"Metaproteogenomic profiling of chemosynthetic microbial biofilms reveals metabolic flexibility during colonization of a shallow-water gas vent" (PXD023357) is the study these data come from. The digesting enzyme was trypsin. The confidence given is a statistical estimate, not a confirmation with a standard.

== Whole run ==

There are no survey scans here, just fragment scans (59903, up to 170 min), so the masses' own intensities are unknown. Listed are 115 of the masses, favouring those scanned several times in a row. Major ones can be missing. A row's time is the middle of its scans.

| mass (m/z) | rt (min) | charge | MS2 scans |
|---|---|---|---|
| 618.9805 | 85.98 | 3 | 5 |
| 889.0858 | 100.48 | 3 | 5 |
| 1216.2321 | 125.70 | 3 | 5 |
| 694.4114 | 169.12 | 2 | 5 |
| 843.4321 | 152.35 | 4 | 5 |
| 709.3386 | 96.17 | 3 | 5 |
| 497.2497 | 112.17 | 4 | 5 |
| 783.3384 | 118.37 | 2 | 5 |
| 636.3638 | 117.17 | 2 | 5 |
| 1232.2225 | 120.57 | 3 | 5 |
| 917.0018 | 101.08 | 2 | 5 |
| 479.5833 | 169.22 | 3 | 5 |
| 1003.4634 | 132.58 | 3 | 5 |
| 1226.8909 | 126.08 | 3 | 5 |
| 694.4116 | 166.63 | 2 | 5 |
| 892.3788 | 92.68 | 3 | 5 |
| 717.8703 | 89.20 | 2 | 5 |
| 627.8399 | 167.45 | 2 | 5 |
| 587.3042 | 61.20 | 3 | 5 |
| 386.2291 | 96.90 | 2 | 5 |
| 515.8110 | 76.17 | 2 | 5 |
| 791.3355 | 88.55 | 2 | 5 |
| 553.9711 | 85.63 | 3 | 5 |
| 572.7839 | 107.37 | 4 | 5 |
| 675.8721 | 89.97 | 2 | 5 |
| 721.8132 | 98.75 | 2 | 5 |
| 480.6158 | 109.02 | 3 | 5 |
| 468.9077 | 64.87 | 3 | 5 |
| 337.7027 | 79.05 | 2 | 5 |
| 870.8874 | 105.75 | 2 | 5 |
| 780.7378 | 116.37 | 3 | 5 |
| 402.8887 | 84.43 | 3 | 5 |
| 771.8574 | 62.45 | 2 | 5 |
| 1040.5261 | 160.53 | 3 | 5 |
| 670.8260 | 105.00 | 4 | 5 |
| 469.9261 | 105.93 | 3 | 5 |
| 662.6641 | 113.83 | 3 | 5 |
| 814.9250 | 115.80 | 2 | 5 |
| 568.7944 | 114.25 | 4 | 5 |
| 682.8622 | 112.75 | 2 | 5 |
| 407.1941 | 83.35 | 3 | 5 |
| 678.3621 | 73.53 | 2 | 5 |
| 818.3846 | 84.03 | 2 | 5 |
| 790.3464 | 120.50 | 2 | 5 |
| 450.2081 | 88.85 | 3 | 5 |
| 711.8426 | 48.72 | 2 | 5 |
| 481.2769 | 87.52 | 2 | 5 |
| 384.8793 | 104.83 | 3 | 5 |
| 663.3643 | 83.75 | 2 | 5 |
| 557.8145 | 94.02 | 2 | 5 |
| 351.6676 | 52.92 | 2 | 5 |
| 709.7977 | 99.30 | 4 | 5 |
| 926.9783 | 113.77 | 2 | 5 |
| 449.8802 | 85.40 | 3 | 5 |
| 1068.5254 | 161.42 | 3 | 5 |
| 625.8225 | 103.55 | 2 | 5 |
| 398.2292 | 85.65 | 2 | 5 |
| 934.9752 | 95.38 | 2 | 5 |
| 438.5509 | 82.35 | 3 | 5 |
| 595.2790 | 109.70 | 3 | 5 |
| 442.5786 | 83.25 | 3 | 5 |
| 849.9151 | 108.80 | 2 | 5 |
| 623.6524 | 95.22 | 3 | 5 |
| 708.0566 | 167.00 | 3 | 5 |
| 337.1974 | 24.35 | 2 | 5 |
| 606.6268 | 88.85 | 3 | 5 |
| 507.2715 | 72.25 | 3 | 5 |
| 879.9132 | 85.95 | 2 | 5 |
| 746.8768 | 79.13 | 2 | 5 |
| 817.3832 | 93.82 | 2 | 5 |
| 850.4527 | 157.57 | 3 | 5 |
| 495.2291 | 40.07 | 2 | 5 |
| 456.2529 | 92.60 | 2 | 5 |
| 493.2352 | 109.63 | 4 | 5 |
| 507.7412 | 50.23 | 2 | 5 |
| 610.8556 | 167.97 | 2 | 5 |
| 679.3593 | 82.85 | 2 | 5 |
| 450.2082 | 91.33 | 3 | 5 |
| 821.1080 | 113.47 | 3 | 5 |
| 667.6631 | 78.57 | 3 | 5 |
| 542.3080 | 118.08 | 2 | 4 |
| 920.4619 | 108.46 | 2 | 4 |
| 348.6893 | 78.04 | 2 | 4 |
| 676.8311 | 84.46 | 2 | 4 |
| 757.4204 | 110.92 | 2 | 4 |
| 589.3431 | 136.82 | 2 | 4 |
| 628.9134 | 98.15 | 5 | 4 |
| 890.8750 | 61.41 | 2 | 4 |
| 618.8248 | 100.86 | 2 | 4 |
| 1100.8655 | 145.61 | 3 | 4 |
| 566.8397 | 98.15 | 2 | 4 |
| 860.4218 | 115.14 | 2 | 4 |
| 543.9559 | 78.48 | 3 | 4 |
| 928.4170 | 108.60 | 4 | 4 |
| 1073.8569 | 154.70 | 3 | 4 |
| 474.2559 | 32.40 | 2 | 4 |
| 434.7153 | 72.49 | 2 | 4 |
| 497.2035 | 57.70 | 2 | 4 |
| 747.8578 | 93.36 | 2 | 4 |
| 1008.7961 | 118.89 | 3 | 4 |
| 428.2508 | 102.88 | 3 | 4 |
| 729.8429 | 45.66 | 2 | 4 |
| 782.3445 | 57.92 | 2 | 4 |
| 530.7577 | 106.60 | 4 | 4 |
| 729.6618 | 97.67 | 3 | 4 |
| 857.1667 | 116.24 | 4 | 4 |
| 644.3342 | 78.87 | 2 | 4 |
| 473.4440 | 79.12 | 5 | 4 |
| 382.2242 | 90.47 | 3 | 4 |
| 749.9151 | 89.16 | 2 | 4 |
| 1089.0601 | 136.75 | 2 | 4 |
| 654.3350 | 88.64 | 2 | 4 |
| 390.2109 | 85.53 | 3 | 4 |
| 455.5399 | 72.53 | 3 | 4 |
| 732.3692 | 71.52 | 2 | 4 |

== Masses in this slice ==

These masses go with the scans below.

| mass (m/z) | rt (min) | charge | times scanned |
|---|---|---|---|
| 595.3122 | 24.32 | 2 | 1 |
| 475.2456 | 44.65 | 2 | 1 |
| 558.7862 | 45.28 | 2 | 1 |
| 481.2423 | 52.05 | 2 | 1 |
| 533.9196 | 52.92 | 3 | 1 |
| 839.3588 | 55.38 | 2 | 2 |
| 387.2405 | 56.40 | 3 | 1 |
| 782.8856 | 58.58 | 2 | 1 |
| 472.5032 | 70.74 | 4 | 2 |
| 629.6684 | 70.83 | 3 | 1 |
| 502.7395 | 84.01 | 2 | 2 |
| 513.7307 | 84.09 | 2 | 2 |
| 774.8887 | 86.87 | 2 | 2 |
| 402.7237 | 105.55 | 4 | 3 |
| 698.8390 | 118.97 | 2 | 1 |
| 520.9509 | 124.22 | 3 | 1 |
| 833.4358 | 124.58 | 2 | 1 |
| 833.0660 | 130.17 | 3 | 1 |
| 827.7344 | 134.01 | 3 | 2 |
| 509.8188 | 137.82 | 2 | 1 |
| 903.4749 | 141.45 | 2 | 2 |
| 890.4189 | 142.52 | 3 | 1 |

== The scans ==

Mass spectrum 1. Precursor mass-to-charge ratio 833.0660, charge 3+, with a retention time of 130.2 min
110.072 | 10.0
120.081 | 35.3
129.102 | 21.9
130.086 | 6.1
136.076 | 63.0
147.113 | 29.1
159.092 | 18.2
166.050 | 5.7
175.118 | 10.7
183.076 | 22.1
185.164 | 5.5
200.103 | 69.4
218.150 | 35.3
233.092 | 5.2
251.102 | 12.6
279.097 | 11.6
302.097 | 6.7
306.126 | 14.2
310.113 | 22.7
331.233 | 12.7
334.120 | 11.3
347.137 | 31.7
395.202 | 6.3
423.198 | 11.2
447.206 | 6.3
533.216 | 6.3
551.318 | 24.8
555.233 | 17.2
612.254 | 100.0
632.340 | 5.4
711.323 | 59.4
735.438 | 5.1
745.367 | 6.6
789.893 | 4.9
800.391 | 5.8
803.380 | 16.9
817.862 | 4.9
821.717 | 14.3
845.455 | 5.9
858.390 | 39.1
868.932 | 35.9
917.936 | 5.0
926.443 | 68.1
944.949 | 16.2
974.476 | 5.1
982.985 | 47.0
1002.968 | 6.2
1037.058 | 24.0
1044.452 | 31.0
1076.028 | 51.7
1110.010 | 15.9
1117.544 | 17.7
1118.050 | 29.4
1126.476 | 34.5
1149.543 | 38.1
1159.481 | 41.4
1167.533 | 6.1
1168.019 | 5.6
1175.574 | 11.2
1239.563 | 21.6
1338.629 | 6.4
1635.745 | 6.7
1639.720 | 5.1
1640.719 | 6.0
Shortlist:
1) AQM(ox)WLDASWENREEAIGYLAK (prob. 0.99)
Peak annotations: 147.113 = y1+; 218.150 = y2+; 331.233 = y3+; 551.318 = y5+; 735.438 = y7+; 632.340 = y11++; 789.893 = y13++; 868.932 = y15++; 926.443 = y16++; 982.985 = y17++; 1076.028 = y18++; 1149.543 = y19++; 200.103 = b2+; 347.137 = b3+; 533.216 = b4+; 129.102 = y1-H2O+; 130.086 = y1-NH3+; 917.936 = y16-NH3++; 974.476 = y17-NH3++; 1117.544 = y19-CH4SO++; 183.076 = b2-NH3+; 1167.533 = b20-NH3++; 306.126 = int. M(ox)W-CO; 334.120 = int. M(ox)W; 447.206 = int. M(ox)WL; 136.076 = imm. Y; 159.092 = imm. W; 1118.050 = y19-CH4SO++ isotope

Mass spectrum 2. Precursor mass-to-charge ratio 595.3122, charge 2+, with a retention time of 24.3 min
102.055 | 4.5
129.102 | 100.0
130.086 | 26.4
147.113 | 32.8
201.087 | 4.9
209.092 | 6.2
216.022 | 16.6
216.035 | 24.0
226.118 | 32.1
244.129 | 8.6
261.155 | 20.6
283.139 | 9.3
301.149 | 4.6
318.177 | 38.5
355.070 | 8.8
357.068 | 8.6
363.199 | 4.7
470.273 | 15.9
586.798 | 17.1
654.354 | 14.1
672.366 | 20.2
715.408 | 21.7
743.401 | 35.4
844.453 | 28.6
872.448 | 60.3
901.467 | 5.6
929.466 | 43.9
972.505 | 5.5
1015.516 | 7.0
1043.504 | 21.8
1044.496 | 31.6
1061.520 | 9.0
Shortlist:
1) RAIETTAEGNK (prob. 0.99)
Peak annotations: 147.113 = y1+; 261.155 = y2+; 318.177 = y3+; 470.273 = b4+; 672.366 = b6+; 743.401 = b7+; 872.448 = b8+; 929.466 = b9+; 1043.504 = b10+; 129.102 = y1-H2O+; 130.086 = y1-NH3+; 244.129 = y2-NH3+; 301.149 = y3-NH3+; 654.354 = b6-H2O+; 363.199 = b7-H2O++; 715.408 = a7+; 844.453 = a8+; 901.467 = a9+; 1015.516 = a10+; 586.798 = precursor-NH3++; 201.087 = int. AE; 102.055 = imm. E

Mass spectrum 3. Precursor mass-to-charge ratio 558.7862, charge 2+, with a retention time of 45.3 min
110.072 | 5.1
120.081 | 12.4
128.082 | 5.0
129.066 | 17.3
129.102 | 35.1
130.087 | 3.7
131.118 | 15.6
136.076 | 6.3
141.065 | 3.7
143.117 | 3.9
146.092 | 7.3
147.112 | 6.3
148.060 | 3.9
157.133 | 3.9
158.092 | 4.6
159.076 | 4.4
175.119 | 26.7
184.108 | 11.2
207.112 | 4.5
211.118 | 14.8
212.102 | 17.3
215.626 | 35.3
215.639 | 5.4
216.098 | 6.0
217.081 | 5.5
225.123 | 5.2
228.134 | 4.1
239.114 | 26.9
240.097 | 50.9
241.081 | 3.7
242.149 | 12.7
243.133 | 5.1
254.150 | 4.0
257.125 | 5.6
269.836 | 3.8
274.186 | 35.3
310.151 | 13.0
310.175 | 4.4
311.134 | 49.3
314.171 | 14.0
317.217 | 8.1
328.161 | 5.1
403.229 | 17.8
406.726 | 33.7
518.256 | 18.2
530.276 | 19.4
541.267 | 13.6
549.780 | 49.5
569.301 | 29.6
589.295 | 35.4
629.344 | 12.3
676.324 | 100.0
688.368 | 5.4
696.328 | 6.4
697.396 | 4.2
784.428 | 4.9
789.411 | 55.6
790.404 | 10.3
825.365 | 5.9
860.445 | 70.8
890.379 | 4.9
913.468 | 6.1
Shortlist:
1) QQALSADEVR (prob. 0.99)
Peak annotations: 175.119 = y1+; 274.186 = y2+; 403.229 = y3+; 518.256 = y4+; 589.295 = y5+; 676.324 = y6+; 789.411 = y7+; 860.445 = y8+; 257.125 = b2+; 328.161 = b3+; 158.092 = y1-NH3+; 239.114 = b2-H2O+; 240.097 = b2-NH3+; 310.151 = b3-H2O+; 311.134 = b3-NH3+; 696.328 = b7-H2O+; 825.365 = b8-H2O+; 549.780 = precursor-H2O++; 141.065 = int. SA-H2O; 159.076 = int. SA

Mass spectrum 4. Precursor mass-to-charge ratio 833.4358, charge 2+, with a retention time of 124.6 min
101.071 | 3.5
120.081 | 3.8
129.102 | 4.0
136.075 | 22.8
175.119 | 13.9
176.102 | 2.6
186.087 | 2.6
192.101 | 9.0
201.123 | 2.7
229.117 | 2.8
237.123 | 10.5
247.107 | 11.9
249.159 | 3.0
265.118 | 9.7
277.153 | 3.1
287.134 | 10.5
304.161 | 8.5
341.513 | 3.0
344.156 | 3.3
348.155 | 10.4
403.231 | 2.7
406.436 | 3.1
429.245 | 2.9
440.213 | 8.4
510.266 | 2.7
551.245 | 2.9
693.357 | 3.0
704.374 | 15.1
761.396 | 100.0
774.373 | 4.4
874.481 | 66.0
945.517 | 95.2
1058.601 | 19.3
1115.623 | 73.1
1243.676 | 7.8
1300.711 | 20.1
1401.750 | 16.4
Shortlist:
1) YTTGQGLAIGGMIVER (prob. 0.99)
Peak annotations: 175.119 = y1+; 304.161 = y2+; 403.231 = y3+; 704.374 = y6+; 761.396 = y7+; 874.481 = y8+; 945.517 = y9+; 1058.601 = y10+; 1115.623 = y11+; 1243.676 = y12+; 1300.711 = y13+; 1401.750 = y14+; 265.118 = b2+; 551.245 = b5+; 287.134 = y2-NH3+; 247.107 = b2-H2O+; 348.155 = b3-H2O+; 774.373 = b8-H2O+; 237.123 = a2+; 186.087 = int. GQ; 201.123 = int. VE-CO; 229.117 = int. VE; 344.156 = int. TGQG; 101.071 = imm. Q; 136.075 = imm. Y

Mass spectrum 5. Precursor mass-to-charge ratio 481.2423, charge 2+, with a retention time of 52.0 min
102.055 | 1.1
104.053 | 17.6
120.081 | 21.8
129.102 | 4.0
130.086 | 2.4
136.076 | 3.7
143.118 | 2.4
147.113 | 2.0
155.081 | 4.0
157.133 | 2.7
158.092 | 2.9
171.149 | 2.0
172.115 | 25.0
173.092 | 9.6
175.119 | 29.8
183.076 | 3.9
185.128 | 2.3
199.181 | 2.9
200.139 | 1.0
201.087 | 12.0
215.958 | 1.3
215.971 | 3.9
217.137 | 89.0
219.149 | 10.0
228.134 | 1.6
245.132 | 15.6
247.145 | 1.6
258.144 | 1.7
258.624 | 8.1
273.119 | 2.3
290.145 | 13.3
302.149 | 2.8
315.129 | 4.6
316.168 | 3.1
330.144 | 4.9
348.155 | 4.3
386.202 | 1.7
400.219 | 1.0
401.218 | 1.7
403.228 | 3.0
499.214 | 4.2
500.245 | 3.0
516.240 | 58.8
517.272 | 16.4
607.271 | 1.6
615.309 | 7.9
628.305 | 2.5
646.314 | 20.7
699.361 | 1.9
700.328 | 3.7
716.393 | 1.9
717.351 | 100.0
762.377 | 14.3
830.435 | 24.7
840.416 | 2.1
Shortlist:
1) MLAENIDR (prob. 0.99)
Peak annotations: 175.119 = y1+; 290.145 = y2+; 403.228 = y3+; 517.272 = y4+; 646.314 = y5+; 717.351 = y6+; 830.435 = y7+; 245.132 = b2+; 316.168 = b3+; 158.092 = y1-NH3+; 273.119 = y2-NH3+; 386.202 = y3-NH3+; 500.245 = y4-NH3+; 628.305 = y5-H2O+; 700.328 = y6-NH3+; 217.137 = a2+; 157.133 = int. LA-CO; 185.128 = int. LA; 200.139 = int. NI-CO; 228.134 = int. NI; 315.129 = int. AEN; 102.055 = imm. E; 104.053 = imm. M
Looks chimeric with: EAFVPEDR, charge 2, m/z 481.73; its peaks: 201.087 = b2+; 348.155 = b3+; 516.240 = y4+; 615.309 = y5+; 762.377 = y6+

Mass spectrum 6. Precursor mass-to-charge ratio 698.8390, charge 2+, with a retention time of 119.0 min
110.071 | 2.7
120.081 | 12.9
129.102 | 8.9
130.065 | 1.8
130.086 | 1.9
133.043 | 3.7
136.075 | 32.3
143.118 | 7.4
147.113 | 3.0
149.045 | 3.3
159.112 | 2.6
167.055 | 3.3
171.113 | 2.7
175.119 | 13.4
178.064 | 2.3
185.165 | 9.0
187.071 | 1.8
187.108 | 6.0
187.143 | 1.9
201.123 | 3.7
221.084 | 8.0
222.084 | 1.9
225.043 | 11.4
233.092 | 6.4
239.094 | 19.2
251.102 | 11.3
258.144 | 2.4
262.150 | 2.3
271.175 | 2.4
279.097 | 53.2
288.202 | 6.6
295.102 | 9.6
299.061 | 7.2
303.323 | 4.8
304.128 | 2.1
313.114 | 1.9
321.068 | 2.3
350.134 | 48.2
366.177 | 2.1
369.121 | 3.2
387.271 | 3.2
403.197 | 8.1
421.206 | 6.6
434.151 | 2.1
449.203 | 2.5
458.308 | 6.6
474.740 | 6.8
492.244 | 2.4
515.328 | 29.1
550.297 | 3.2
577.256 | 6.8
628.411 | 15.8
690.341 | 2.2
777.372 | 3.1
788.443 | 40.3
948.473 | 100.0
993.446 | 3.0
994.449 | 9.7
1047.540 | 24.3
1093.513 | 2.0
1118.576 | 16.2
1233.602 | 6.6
Shortlist:
1) YDAVC(cam)C(cam)LGAVIR (prob. 0.99)
Peak annotations: 175.119 = y1+; 288.202 = y2+; 387.271 = y3+; 458.308 = y4+; 515.328 = y5+; 628.411 = y6+; 788.443 = y7+; 948.473 = y8+; 474.740 = y8++; 1047.540 = y9+; 1118.576 = y10+; 1233.602 = y11+; 279.097 = b2+; 350.134 = b3+; 449.203 = b4+; 271.175 = y2-NH3+; 251.102 = a2+; 421.206 = a4+; 143.118 = int. AV-CO; 171.113 = int. AV; 187.071 = int. DA; 321.068 = int. C(cam)C(cam); 434.151 = int. C(cam)C(cam)L; 133.043 = imm. C(cam); 136.075 = imm. Y
Looks chimeric with: HDLIAFNTSVSESLGEESR, charge 3, m/z 697.67; its peaks: 262.150 = y2+; 366.177 = b3+; 550.297 = b5+; 577.256 = y5+; 690.341 = y6+; 777.372 = y7+; 993.446 = y9+

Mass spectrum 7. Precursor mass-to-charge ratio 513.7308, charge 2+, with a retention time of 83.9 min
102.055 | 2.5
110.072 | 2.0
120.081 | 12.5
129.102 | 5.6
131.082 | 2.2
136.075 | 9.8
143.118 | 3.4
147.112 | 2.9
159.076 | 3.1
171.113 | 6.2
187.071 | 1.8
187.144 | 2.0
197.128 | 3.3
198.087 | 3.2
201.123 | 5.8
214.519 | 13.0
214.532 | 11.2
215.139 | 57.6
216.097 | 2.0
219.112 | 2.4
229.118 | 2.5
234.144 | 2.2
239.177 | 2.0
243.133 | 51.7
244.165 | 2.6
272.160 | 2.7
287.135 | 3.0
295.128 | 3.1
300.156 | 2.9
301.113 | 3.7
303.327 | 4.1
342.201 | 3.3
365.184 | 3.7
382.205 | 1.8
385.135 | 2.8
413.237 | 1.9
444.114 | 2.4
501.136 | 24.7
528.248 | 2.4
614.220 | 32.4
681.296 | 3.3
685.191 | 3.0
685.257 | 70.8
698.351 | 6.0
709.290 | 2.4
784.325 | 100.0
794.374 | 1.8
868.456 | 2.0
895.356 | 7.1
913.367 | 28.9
Shortlist:
1) LEVALGGC(cam)EG, carrying a sodium ion in place of a proton (+21.982 Da) at an undetermined site (prob. 0.90)
Peak annotations: 444.114 = y4+; 501.136 = y5+; 614.220 = y6+; 685.257 = y7+; 784.325 = y8+; 913.367 = y9+; 243.133 = b2+; 342.201 = b3+; 413.237 = b4+; 895.356 = y9-H2O+; 215.139 = a2+; 143.118 = int. VA-CO; 171.113 = int. VA; 201.123 = int. EV-CO; 229.118 = int. EV; 300.156 = int. EVA; 102.055 = imm. E

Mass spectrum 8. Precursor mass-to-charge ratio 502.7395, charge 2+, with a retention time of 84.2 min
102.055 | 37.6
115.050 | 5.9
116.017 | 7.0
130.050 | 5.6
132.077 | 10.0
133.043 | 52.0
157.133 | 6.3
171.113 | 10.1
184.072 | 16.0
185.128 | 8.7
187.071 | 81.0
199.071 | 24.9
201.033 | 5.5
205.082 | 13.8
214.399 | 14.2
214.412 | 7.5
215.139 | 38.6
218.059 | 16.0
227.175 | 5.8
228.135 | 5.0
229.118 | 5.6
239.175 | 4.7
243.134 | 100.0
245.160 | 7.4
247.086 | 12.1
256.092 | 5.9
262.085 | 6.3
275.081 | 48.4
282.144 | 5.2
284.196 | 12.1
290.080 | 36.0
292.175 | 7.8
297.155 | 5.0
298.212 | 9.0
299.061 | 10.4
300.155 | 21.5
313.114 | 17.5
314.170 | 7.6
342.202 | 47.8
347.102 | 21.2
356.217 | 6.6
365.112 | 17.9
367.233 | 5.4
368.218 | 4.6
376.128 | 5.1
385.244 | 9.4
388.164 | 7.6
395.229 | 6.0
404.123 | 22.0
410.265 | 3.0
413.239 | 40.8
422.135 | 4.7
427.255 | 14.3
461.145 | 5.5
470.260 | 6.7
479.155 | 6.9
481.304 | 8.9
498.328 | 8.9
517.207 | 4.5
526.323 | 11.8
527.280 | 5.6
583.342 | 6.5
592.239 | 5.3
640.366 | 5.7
Relative to scan 7, this peptide measures about 21.98 Da lighter. Shared peaks include that scan's b2+, b3+ and b4+. Moved by the same mass: scan 7's y4+ to 422.135, y5+ to 479.155, y6+ to 592.239.
Shortlist:
1) LEVALGGC(cam)EG (prob. 0.99)
Peak annotations: 205.082 = y2+; 365.112 = y3+; 422.135 = y4+; 479.155 = y5+; 592.239 = y6+; 243.134 = b2+; 342.202 = b3+; 413.239 = b4+; 526.323 = b5+; 583.342 = b6+; 640.366 = b7+; 187.071 = y2-H2O+; 347.102 = y3-H2O+; 404.123 = y4-H2O+; 461.145 = y5-H2O+; 395.229 = b4-H2O+; 215.139 = a2+; 385.244 = a4+; 498.328 = a5+; 115.050 = int. GG; 157.133 = int. AL-CO; 171.113 = int. VA; 185.128 = int. AL; 218.059 = int. GC(cam); 228.135 = int. LGG; 229.118 = int. EV; 262.085 = int. C(cam)E-CO; 275.081 = int. GGC(cam); 282.144 = int. EVA-H2O; 284.196 = int. VAL; 290.080 = int. C(cam)E; 300.155 = int. EVA; 388.164 = int. LGGC(cam); 102.055 = imm. E; 133.043 = imm. C(cam)

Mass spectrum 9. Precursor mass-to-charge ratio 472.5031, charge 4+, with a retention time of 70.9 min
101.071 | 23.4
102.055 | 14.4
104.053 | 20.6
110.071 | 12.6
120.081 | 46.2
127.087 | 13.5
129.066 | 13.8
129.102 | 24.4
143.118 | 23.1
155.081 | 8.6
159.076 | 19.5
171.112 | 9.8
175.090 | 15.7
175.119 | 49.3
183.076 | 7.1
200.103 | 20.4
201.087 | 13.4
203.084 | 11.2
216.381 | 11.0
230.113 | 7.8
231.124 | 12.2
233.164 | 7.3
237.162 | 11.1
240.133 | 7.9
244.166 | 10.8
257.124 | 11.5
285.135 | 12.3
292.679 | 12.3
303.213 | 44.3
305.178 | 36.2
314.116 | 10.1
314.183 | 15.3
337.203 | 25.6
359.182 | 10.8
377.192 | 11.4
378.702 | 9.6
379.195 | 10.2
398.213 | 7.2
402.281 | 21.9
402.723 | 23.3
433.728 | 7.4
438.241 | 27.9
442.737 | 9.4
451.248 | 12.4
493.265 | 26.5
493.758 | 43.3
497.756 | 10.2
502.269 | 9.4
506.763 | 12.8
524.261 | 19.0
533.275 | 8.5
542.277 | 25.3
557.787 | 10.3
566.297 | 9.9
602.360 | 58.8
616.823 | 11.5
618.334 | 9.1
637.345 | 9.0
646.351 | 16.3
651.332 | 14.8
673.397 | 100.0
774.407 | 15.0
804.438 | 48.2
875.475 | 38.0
Shortlist:
1) EKHFITGAQAMAEAVKR (prob. 0.99)
Peak annotations: 175.119 = y1+; 303.213 = y2+; 402.281 = y3+; 237.162 = y4++; 602.360 = y5+; 673.397 = y6+; 337.203 = y6++; 804.438 = y7+; 402.723 = y7++; 875.475 = y8+; 438.241 = y8++; 502.269 = y9++; 566.297 = y11++; 616.823 = y12++; 542.277 = b4+; 378.702 = b6++; 442.737 = b8++; 506.763 = b9++; 292.679 = y5-H2O++; 493.265 = y9-H2O++; 493.758 = y9-NH3++; 557.787 = y11-NH3++; 240.133 = b2-H2O+; 377.192 = b3-H2O+; 524.261 = b4-H2O+; 637.345 = b5-H2O+; 398.213 = b7-H2O++; 433.728 = b8-H2O++; 497.756 = b9-H2O++; 533.275 = b10-H2O++; 102.055 = a1+; 129.066 = int. GA; 143.118 = int. AV-CO; 159.076 = int. TG; 171.112 = int. AV; 175.090 = int. AM-CO; 183.076 = int. AE-H2O; 200.103 = int. AQ; 201.087 = int. AE; 203.084 = int. AM; 230.113 = int. TGA; 257.124 = int. GAQ; 285.135 = int. HF; 101.071 = imm. Q; 104.053 = imm. M; 110.071 = imm. H; 120.081 = imm. F

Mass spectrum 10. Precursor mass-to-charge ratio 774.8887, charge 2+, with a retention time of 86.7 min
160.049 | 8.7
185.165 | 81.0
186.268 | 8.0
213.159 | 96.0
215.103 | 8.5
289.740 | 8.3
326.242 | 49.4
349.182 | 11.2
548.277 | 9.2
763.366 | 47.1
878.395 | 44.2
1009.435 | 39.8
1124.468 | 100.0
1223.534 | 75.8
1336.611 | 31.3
Shortlist:
1) VLIVDMDSQAQSSR (prob. 0.99)
Peak annotations: 349.182 = y3+; 548.277 = y5+; 763.366 = y7+; 878.395 = y8+; 1009.435 = y9+; 1124.468 = y10+; 1223.534 = y11+; 1336.611 = y12+; 213.159 = b2+; 326.242 = b3+; 185.165 = a2+; 215.103 = int. VD

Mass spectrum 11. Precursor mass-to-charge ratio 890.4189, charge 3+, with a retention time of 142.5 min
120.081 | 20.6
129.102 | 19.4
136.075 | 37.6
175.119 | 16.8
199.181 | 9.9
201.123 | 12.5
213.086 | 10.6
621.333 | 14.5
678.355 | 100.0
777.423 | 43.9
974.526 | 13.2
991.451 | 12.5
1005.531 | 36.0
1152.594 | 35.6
Shortlist:
1) FKDGGYMVASETC(cam)AFDLVGAEFVR (prob. 0.90)
Peak annotations: 175.119 = y1+; 621.333 = y5+; 678.355 = y6+; 777.423 = y7+; 1005.531 = y9+; 1152.594 = y10+; 120.081 = imm. F; 136.075 = imm. Y

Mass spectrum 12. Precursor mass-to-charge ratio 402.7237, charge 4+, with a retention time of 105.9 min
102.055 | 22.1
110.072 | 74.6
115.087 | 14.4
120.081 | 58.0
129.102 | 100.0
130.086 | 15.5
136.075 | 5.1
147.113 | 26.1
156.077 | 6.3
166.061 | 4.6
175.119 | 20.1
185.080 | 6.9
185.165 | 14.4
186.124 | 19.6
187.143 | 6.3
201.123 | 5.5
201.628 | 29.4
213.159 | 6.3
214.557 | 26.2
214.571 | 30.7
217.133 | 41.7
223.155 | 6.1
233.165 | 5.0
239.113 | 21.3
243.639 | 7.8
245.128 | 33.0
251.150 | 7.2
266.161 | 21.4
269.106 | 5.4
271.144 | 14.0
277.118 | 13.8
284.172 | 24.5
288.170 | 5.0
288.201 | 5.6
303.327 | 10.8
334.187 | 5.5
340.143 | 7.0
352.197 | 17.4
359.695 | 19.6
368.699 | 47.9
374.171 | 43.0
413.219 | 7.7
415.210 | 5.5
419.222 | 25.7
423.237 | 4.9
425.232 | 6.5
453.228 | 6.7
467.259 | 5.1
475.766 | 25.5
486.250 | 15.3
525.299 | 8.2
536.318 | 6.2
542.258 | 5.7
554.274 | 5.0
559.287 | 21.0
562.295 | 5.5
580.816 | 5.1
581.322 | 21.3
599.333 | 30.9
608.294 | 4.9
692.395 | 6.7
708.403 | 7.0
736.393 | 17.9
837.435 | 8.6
Shortlist:
1) GKPFEVLTHLAMHK (prob. 0.99)
Peak annotations: 147.113 = y1+; 284.172 = y2+; 415.210 = y3+; 486.250 = y4+; 599.333 = y5+; 736.393 = y6+; 368.699 = y6++; 837.435 = y7+; 419.222 = y7++; 475.766 = y8++; 525.299 = y9++; 186.124 = b2+; 559.287 = b5+; 129.102 = y1-H2O+; 130.086 = y1-NH3+; 266.161 = y2-H2O+; 580.816 = y10-H2O++; 413.219 = b4-NH3+; 542.258 = b5-NH3+; 271.144 = b5-H2O++; 185.165 = int. VL-CO; 213.159 = int. VL; 217.133 = int. PF-CO; 223.155 = int. HL-CO; 239.113 = int. TH; 245.128 = int. PF; 251.150 = int. HL; 269.106 = int. MH; 277.118 = int. FE; 334.187 = int. LTH-H2O; 340.143 = int. AMH; 352.197 = int. LTH; 374.171 = int. PFE; 423.237 = int. THLA; 453.228 = int. HLAM; 102.055 = imm. E; 110.072 = imm. H; 120.081 = imm. F

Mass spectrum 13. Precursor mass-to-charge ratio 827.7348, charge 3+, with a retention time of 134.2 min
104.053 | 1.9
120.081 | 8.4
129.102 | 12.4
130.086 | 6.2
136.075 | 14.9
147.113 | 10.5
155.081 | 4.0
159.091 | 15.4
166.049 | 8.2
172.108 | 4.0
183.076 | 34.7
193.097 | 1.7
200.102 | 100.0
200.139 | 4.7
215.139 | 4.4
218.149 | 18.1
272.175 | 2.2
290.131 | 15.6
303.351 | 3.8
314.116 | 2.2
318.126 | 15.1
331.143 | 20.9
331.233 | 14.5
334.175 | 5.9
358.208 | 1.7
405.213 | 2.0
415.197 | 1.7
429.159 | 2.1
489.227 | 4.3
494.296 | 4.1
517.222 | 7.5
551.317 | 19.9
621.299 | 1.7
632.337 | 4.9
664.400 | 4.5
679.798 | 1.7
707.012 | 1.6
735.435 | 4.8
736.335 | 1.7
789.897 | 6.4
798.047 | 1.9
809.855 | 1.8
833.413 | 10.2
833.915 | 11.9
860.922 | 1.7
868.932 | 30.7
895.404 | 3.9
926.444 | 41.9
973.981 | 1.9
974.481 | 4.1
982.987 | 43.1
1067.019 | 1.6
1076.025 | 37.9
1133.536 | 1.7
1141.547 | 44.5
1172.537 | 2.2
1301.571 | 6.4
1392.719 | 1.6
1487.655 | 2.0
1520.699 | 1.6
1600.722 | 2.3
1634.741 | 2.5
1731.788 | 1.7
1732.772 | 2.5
Compared with scan 1, this peptide measures about 15.99 Da lighter. Shared peaks include scan 1's y5+, y7+, y11++, y13++, y15++, y16++, y17++ and y18++. Moved by the same mass, divided by the ion's charge: that scan's b3+ to 331.143, b4+ to 517.222, y19++ to 1141.547.
Shortlist:
1) AQMWLDASWENREEAIGYLAK (prob. 0.99)
Peak annotations: 147.113 = y1+; 218.149 = y2+; 331.233 = y3+; 494.296 = y4+; 551.317 = y5+; 664.400 = y6+; 735.435 = y7+; 632.337 = y11++; 1392.719 = y12+; 789.897 = y13++; 833.413 = y14++; 868.932 = y15++; 926.444 = y16++; 982.987 = y17++; 1076.025 = y18++; 1141.547 = y19++; 200.102 = b2+; 331.143 = b3+; 517.222 = b4+; 129.102 = y1-H2O+; 130.086 = y1-NH3+; 200.139 = y2-H2O+; 973.981 = y17-H2O++; 974.481 = y17-NH3++; 1067.019 = y18-H2O++; 183.076 = b2-NH3+; 314.116 = b3-NH3+; 172.108 = a2+; 489.227 = a4+; 290.131 = int. MW-CO; 318.126 = int. MW; 334.175 = int. IGY; 405.213 = int. AIGY; 415.197 = int. WLD; 104.053 = imm. M; 136.075 = imm. Y; 159.091 = imm. W; 833.915 = y14++ isotope

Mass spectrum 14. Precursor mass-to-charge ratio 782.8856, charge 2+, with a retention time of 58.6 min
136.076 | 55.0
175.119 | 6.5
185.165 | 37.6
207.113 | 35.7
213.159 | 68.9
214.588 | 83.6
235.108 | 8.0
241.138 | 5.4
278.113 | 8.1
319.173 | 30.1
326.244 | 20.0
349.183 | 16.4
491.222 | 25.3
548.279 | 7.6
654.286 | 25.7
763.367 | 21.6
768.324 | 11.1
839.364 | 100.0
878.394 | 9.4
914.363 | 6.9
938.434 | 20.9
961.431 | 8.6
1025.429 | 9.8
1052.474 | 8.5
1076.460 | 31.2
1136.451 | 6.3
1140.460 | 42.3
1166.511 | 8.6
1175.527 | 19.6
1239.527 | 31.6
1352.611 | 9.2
Relative to scan 10, the neutral mass is about 15.99 Da heavier. Shared peaks include that scan's b2+, b3+, y3+, y5+, y7+ and y8+. Moved by the same mass: scan 10's y9+ to 1025.429, y10+ to 1140.460, y11+ to 1239.527, y12+ to 1352.611.
Shortlist:
1) VLIVDM(ox)DSQAQSSR (prob. 0.99)
Peak annotations: 175.119 = y1+; 349.183 = y3+; 548.279 = y5+; 763.367 = y7+; 878.394 = y8+; 1025.429 = y9+; 1140.460 = y10+; 1239.527 = y11+; 1352.611 = y12+; 213.159 = b2+; 326.244 = b3+; 961.431 = y9-CH4SO+; 1076.460 = y10-CH4SO+; 1175.527 = y11-CH4SO+; 185.165 = a2+

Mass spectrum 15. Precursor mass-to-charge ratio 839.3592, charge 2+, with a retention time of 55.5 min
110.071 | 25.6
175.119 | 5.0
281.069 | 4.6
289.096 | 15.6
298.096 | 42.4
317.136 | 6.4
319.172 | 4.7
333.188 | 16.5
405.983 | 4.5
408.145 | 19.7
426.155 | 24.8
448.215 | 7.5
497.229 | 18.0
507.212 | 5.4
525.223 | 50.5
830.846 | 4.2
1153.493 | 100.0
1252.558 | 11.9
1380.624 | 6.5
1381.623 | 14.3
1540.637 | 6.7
Shortlist:
1) HC(cam)QVPC(cam)GIYDDSAR (prob. 0.99)
Peak annotations: 175.119 = y1+; 333.188 = y3+; 448.215 = y4+; 1153.493 = y10+; 1252.558 = y11+; 1380.624 = y12+; 1540.637 = y13+; 298.096 = b2+; 426.155 = b3+; 525.223 = b4+; 408.145 = b3-H2O+; 507.212 = b4-H2O+; 497.229 = a4+; 830.846 = precursor-NH3++; 289.096 = int. C(cam)Q; 110.071 = imm. H

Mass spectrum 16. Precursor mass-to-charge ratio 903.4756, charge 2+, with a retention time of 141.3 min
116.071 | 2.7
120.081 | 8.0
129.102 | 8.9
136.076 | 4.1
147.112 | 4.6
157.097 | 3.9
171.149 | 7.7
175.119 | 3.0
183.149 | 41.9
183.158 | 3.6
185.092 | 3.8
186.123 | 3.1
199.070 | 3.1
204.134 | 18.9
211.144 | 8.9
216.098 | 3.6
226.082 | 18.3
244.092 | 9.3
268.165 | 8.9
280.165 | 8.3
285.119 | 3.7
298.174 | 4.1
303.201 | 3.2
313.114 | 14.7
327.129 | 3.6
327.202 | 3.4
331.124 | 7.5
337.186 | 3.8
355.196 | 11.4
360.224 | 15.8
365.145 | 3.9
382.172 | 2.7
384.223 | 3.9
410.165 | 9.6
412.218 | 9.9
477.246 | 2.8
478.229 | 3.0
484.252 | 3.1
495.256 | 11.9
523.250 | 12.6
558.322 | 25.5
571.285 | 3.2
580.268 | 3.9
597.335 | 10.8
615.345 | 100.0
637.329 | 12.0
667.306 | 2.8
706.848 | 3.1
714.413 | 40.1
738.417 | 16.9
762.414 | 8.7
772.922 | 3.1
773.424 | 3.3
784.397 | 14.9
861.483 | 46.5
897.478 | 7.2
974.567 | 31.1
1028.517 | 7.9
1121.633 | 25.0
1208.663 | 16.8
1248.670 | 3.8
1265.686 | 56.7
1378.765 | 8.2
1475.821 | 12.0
Shortlist:
1) ENSPIGSFLFVGPTGVGK (prob. 0.99)
Peak annotations: 147.112 = y1+; 204.134 = y2+; 303.201 = y3+; 360.224 = y4+; 558.322 = y6+; 615.345 = y7+; 714.413 = y8+; 861.483 = y9+; 974.567 = y10+; 1121.633 = y11+; 1208.663 = y12+; 1265.686 = y13+; 1378.765 = y14+; 1475.821 = y15+; 738.417 = y15++; 244.092 = b2+; 331.124 = b3+; 129.102 = y1-H2O+; 186.123 = y2-H2O+; 597.335 = y7-H2O+; 1248.670 = y13-NH3+; 772.922 = y16-H2O++; 773.424 = y16-NH3++; 226.082 = b2-H2O+; 313.114 = b3-H2O+; 410.165 = b4-H2O+; 523.250 = b5-H2O+; 580.268 = b6-H2O+; 667.306 = b7-H2O+; 216.098 = a2+; 157.097 = int. VG; 183.149 = int. PI-CO; 185.092 = int. SP; 211.144 = int. PI; 268.165 = int. PIG; 280.165 = int. SPI-H2O; 298.174 = int. SPI; 355.196 = int. SPIG; 412.218 = int. NSPI; 495.256 = int. SFLF; 120.081 = imm. F

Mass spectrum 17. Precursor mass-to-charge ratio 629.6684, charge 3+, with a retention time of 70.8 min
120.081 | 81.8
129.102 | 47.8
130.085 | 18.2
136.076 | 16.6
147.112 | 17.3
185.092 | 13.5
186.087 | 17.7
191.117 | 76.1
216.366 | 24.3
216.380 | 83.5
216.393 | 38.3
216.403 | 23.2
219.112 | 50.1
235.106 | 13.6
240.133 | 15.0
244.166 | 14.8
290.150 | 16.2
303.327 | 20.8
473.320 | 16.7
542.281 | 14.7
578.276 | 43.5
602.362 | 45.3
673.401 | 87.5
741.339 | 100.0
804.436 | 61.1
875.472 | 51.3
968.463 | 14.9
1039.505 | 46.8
The same neutral mass as scan 9, at another charge and at about the same time. Recurring here: scan 9's b4+, y5+, y6+, y7+ and y8+.
Shortlist:
1) EKHFITGAQAMAEAVKR (prob. 0.90)
Peak annotations: 473.320 = y4+; 602.362 = y5+; 673.401 = y6+; 804.436 = y7+; 875.472 = y8+; 542.281 = b4+; 240.133 = b2-H2O+; 120.081 = imm. F

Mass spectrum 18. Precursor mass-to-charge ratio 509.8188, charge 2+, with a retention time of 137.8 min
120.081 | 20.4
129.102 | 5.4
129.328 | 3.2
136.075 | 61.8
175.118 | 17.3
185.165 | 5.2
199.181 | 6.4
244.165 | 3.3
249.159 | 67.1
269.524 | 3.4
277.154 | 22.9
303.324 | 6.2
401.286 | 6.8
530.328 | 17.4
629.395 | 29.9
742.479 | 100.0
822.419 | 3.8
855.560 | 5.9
Shortlist:
1) YILVELLR (prob. 0.99)
Peak annotations: 175.118 = y1+; 401.286 = y3+; 530.328 = y4+; 629.395 = y5+; 742.479 = y6+; 855.560 = y7+; 277.154 = b2+; 249.159 = a2+; 136.075 = imm. Y

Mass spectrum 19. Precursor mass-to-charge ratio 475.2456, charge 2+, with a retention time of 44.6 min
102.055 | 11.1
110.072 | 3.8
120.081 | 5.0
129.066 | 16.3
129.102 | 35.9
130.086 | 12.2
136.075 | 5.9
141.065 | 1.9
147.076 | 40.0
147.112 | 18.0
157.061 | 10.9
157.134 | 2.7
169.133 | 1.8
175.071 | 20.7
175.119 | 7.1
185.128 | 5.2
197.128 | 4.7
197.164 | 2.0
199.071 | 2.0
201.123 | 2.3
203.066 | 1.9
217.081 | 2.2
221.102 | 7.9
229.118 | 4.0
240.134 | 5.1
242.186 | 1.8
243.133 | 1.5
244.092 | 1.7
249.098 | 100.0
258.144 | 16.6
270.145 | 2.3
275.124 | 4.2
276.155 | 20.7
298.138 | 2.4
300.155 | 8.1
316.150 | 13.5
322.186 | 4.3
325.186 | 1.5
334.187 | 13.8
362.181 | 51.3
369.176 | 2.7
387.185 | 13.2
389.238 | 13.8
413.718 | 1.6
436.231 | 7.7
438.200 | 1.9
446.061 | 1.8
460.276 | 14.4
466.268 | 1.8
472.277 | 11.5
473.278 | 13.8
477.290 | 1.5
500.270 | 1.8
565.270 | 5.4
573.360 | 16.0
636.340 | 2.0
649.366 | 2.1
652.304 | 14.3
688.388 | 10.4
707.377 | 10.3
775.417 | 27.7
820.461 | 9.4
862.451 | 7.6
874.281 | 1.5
Shortlist:
1) SSSDLAIEK (prob. 0.50)
2) SSSDLALEK (prob. 0.50)
The I/L forms fit the peaks equally well.
Peak annotations under the best match: 147.112 = y1+; 276.155 = y2+; 389.238 = y3+; 460.276 = y4+; 573.360 = y5+; 688.388 = y6+; 775.417 = y7+; 862.451 = y8+; 175.071 = b2+; 129.102 = y1-H2O+; 130.086 = y1-NH3+; 258.144 = y2-H2O+; 157.061 = b2-H2O+; 244.092 = b3-H2O+; 147.076 = a2+; 298.138 = int. SDL-H2O; 300.155 = int. DLA; 316.150 = int. SDL; 387.185 = int. SDLA; 102.055 = imm. E

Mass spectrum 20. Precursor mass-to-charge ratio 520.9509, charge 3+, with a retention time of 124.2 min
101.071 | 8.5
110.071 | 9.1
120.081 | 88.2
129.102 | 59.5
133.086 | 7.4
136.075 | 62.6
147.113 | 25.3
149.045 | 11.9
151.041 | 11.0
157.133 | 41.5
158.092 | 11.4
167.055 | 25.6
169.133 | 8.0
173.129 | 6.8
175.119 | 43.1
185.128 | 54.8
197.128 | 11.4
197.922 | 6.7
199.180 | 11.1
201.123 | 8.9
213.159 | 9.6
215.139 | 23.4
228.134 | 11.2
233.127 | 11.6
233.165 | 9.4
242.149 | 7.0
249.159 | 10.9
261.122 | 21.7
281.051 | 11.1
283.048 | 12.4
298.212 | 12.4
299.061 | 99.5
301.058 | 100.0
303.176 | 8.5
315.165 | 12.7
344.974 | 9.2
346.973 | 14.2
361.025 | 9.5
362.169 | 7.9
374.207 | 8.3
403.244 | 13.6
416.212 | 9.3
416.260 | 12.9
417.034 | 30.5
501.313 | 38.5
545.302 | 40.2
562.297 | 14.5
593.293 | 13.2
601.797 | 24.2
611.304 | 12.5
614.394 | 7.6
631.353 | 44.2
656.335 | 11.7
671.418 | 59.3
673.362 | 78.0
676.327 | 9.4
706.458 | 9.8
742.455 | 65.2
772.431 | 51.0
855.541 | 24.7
Shortlist:
1) NSITPYIVQEIQR (prob. 0.99)
Peak annotations: 175.119 = y1+; 303.176 = y2+; 416.260 = y3+; 545.302 = y4+; 673.362 = y5+; 772.431 = y6+; 315.165 = b3+; 416.212 = b4+; 676.327 = b6+; 158.092 = y1-NH3+; 656.335 = y5-NH3+; 362.169 = int. TPY; 374.207 = int. PYI; 101.071 = imm. Q; 136.075 = imm. Y

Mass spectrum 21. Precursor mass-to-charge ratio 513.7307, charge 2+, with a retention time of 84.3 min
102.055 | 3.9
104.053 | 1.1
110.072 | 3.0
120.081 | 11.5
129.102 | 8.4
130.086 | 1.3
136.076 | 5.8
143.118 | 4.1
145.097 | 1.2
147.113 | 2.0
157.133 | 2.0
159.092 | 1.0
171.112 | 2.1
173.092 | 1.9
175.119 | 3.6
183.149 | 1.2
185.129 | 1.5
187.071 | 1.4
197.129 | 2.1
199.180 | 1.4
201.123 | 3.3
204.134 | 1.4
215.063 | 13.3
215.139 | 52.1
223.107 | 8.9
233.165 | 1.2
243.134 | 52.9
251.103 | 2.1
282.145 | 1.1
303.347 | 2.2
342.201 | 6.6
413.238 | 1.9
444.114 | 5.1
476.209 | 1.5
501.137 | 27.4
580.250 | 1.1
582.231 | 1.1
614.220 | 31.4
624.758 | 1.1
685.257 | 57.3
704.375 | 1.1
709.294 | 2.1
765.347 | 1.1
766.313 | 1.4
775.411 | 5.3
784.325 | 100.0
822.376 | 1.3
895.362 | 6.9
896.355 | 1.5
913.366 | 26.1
The same precursor as scan 7 and at about the same time. Shared peaks include scan 7's b3+, b4+, y4+, y5+, y6+, y7+, y8+ and y9+.
Shortlist:
1) LEVALGGC(cam)EG + a sodium ion in place of a proton (+21.982 Da) (site open) (prob. 0.90)
Peak annotations: 444.114 = y4+; 501.137 = y5+; 614.220 = y6+; 685.257 = y7+; 784.325 = y8+; 913.366 = y9+; 243.134 = b2+; 342.201 = b3+; 413.238 = b4+; 766.313 = y8-H2O+; 895.362 = y9-H2O+; 215.139 = a2+; 143.118 = int. VA-CO; 157.133 = int. AL-CO; 171.112 = int. VA; 185.129 = int. AL; 102.055 = imm. E

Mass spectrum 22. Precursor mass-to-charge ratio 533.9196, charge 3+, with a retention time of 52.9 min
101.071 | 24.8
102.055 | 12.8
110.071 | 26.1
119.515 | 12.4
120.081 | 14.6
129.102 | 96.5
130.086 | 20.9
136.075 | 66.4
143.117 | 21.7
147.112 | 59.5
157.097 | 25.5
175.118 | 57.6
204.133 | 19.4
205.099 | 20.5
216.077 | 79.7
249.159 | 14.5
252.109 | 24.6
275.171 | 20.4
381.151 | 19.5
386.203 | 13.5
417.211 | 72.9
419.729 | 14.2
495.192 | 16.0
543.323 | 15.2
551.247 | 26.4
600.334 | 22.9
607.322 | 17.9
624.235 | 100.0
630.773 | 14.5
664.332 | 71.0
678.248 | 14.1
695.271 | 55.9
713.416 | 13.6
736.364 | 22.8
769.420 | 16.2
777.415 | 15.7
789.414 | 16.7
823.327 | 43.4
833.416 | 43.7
Shortlist:
1) NHENEAQIIM(ox)EAGK (prob. 0.99)
Peak annotations: 147.112 = y1+; 204.133 = y2+; 275.171 = y3+; 551.247 = y5+; 664.332 = y6+; 777.415 = y7+; 252.109 = b2+; 381.151 = b3+; 495.192 = b4+; 624.235 = b5+; 695.271 = b6+; 823.327 = b7+; 129.102 = y1-H2O+; 130.086 = y1-NH3+; 386.203 = y4-H2O+; 600.334 = y6-CH4SO+; 713.416 = y7-CH4SO+; 678.248 = b6-NH3+; 101.071 = imm. Q; 102.055 = imm. E; 110.071 = imm. H

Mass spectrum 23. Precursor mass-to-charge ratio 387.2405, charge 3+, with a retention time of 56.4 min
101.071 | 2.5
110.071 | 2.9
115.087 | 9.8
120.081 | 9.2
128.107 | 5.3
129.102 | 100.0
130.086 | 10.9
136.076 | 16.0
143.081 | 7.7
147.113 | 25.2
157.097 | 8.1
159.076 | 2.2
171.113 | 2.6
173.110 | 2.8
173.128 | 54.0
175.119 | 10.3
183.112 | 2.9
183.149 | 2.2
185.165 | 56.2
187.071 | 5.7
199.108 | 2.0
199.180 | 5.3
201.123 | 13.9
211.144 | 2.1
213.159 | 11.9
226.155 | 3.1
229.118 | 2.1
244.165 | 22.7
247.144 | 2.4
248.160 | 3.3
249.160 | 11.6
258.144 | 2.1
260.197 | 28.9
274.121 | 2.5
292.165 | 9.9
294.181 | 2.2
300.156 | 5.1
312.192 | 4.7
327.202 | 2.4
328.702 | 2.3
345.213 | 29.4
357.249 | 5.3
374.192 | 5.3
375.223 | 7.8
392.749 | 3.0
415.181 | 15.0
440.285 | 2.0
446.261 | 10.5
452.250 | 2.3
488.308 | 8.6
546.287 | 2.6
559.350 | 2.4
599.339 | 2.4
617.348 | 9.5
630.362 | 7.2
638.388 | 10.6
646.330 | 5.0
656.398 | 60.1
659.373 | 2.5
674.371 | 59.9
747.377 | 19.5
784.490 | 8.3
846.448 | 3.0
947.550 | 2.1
Shortlist:
1) VLYKPITPTK (prob. 0.50)
2) VLYKPLTPTK (prob. 0.50)
The I/L forms fit the peaks equally well.
Peak annotations under the best match: 147.113 = y1+; 248.160 = y2+; 345.213 = y3+; 173.110 = y3++; 446.261 = y4+; 559.350 = y5+; 656.398 = y6+; 328.702 = y6++; 784.490 = y7+; 392.749 = y7++; 947.550 = y8+; 213.159 = b2+; 129.102 = y1-H2O+; 130.086 = y1-NH3+; 327.202 = y3-H2O+; 638.388 = y6-H2O+; 185.165 = a2+; 294.181 = int. PIT-H2O; 300.156 = int. TPT; 312.192 = int. PIT; 440.285 = int. KPIT; 136.076 = imm. Y

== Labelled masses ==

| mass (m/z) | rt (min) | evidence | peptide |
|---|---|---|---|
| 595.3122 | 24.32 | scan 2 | RAIETTAEGNK |
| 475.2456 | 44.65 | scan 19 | SSSDLAIEK (I or L uncertain) |
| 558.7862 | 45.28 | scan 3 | QQALSADEVR |
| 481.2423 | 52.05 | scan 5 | MLAENIDR |
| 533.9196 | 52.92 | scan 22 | NHENEAQIIM(ox)EAGK |
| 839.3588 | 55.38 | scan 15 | HC(cam)QVPC(cam)GIYDDSAR |
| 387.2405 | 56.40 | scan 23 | VLYKPITPTK (I or L uncertain) |
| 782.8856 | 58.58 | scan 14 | VLIVDM(ox)DSQAQSSR |
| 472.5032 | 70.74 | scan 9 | EKHFITGAQAMAEAVKR |
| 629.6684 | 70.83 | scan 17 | EKHFITGAQAMAEAVKR |
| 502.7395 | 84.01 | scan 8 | LEVALGGC(cam)EG |
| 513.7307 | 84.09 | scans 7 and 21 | LEVALGGC(cam)EG, carrying a sodium ion in place of a proton (+21.982 Da) at an undetermined site |
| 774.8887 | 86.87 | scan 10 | VLIVDMDSQAQSSR |
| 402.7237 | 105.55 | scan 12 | GKPFEVLTHLAMHK |
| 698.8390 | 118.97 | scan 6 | YDAVC(cam)C(cam)LGAVIR |
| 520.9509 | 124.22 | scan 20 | NSITPYIVQEIQR |
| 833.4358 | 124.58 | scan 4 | YTTGQGLAIGGMIVER |
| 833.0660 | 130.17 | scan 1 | AQM(ox)WLDASWENREEAIGYLAK |
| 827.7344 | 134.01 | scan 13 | AQMWLDASWENREEAIGYLAK |
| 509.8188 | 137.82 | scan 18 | YILVELLR |
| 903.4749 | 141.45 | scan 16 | ENSPIGSFLFVGPTGVGK |
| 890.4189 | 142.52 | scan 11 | FKDGGYMVASETC(cam)AFDLVGAEFVR |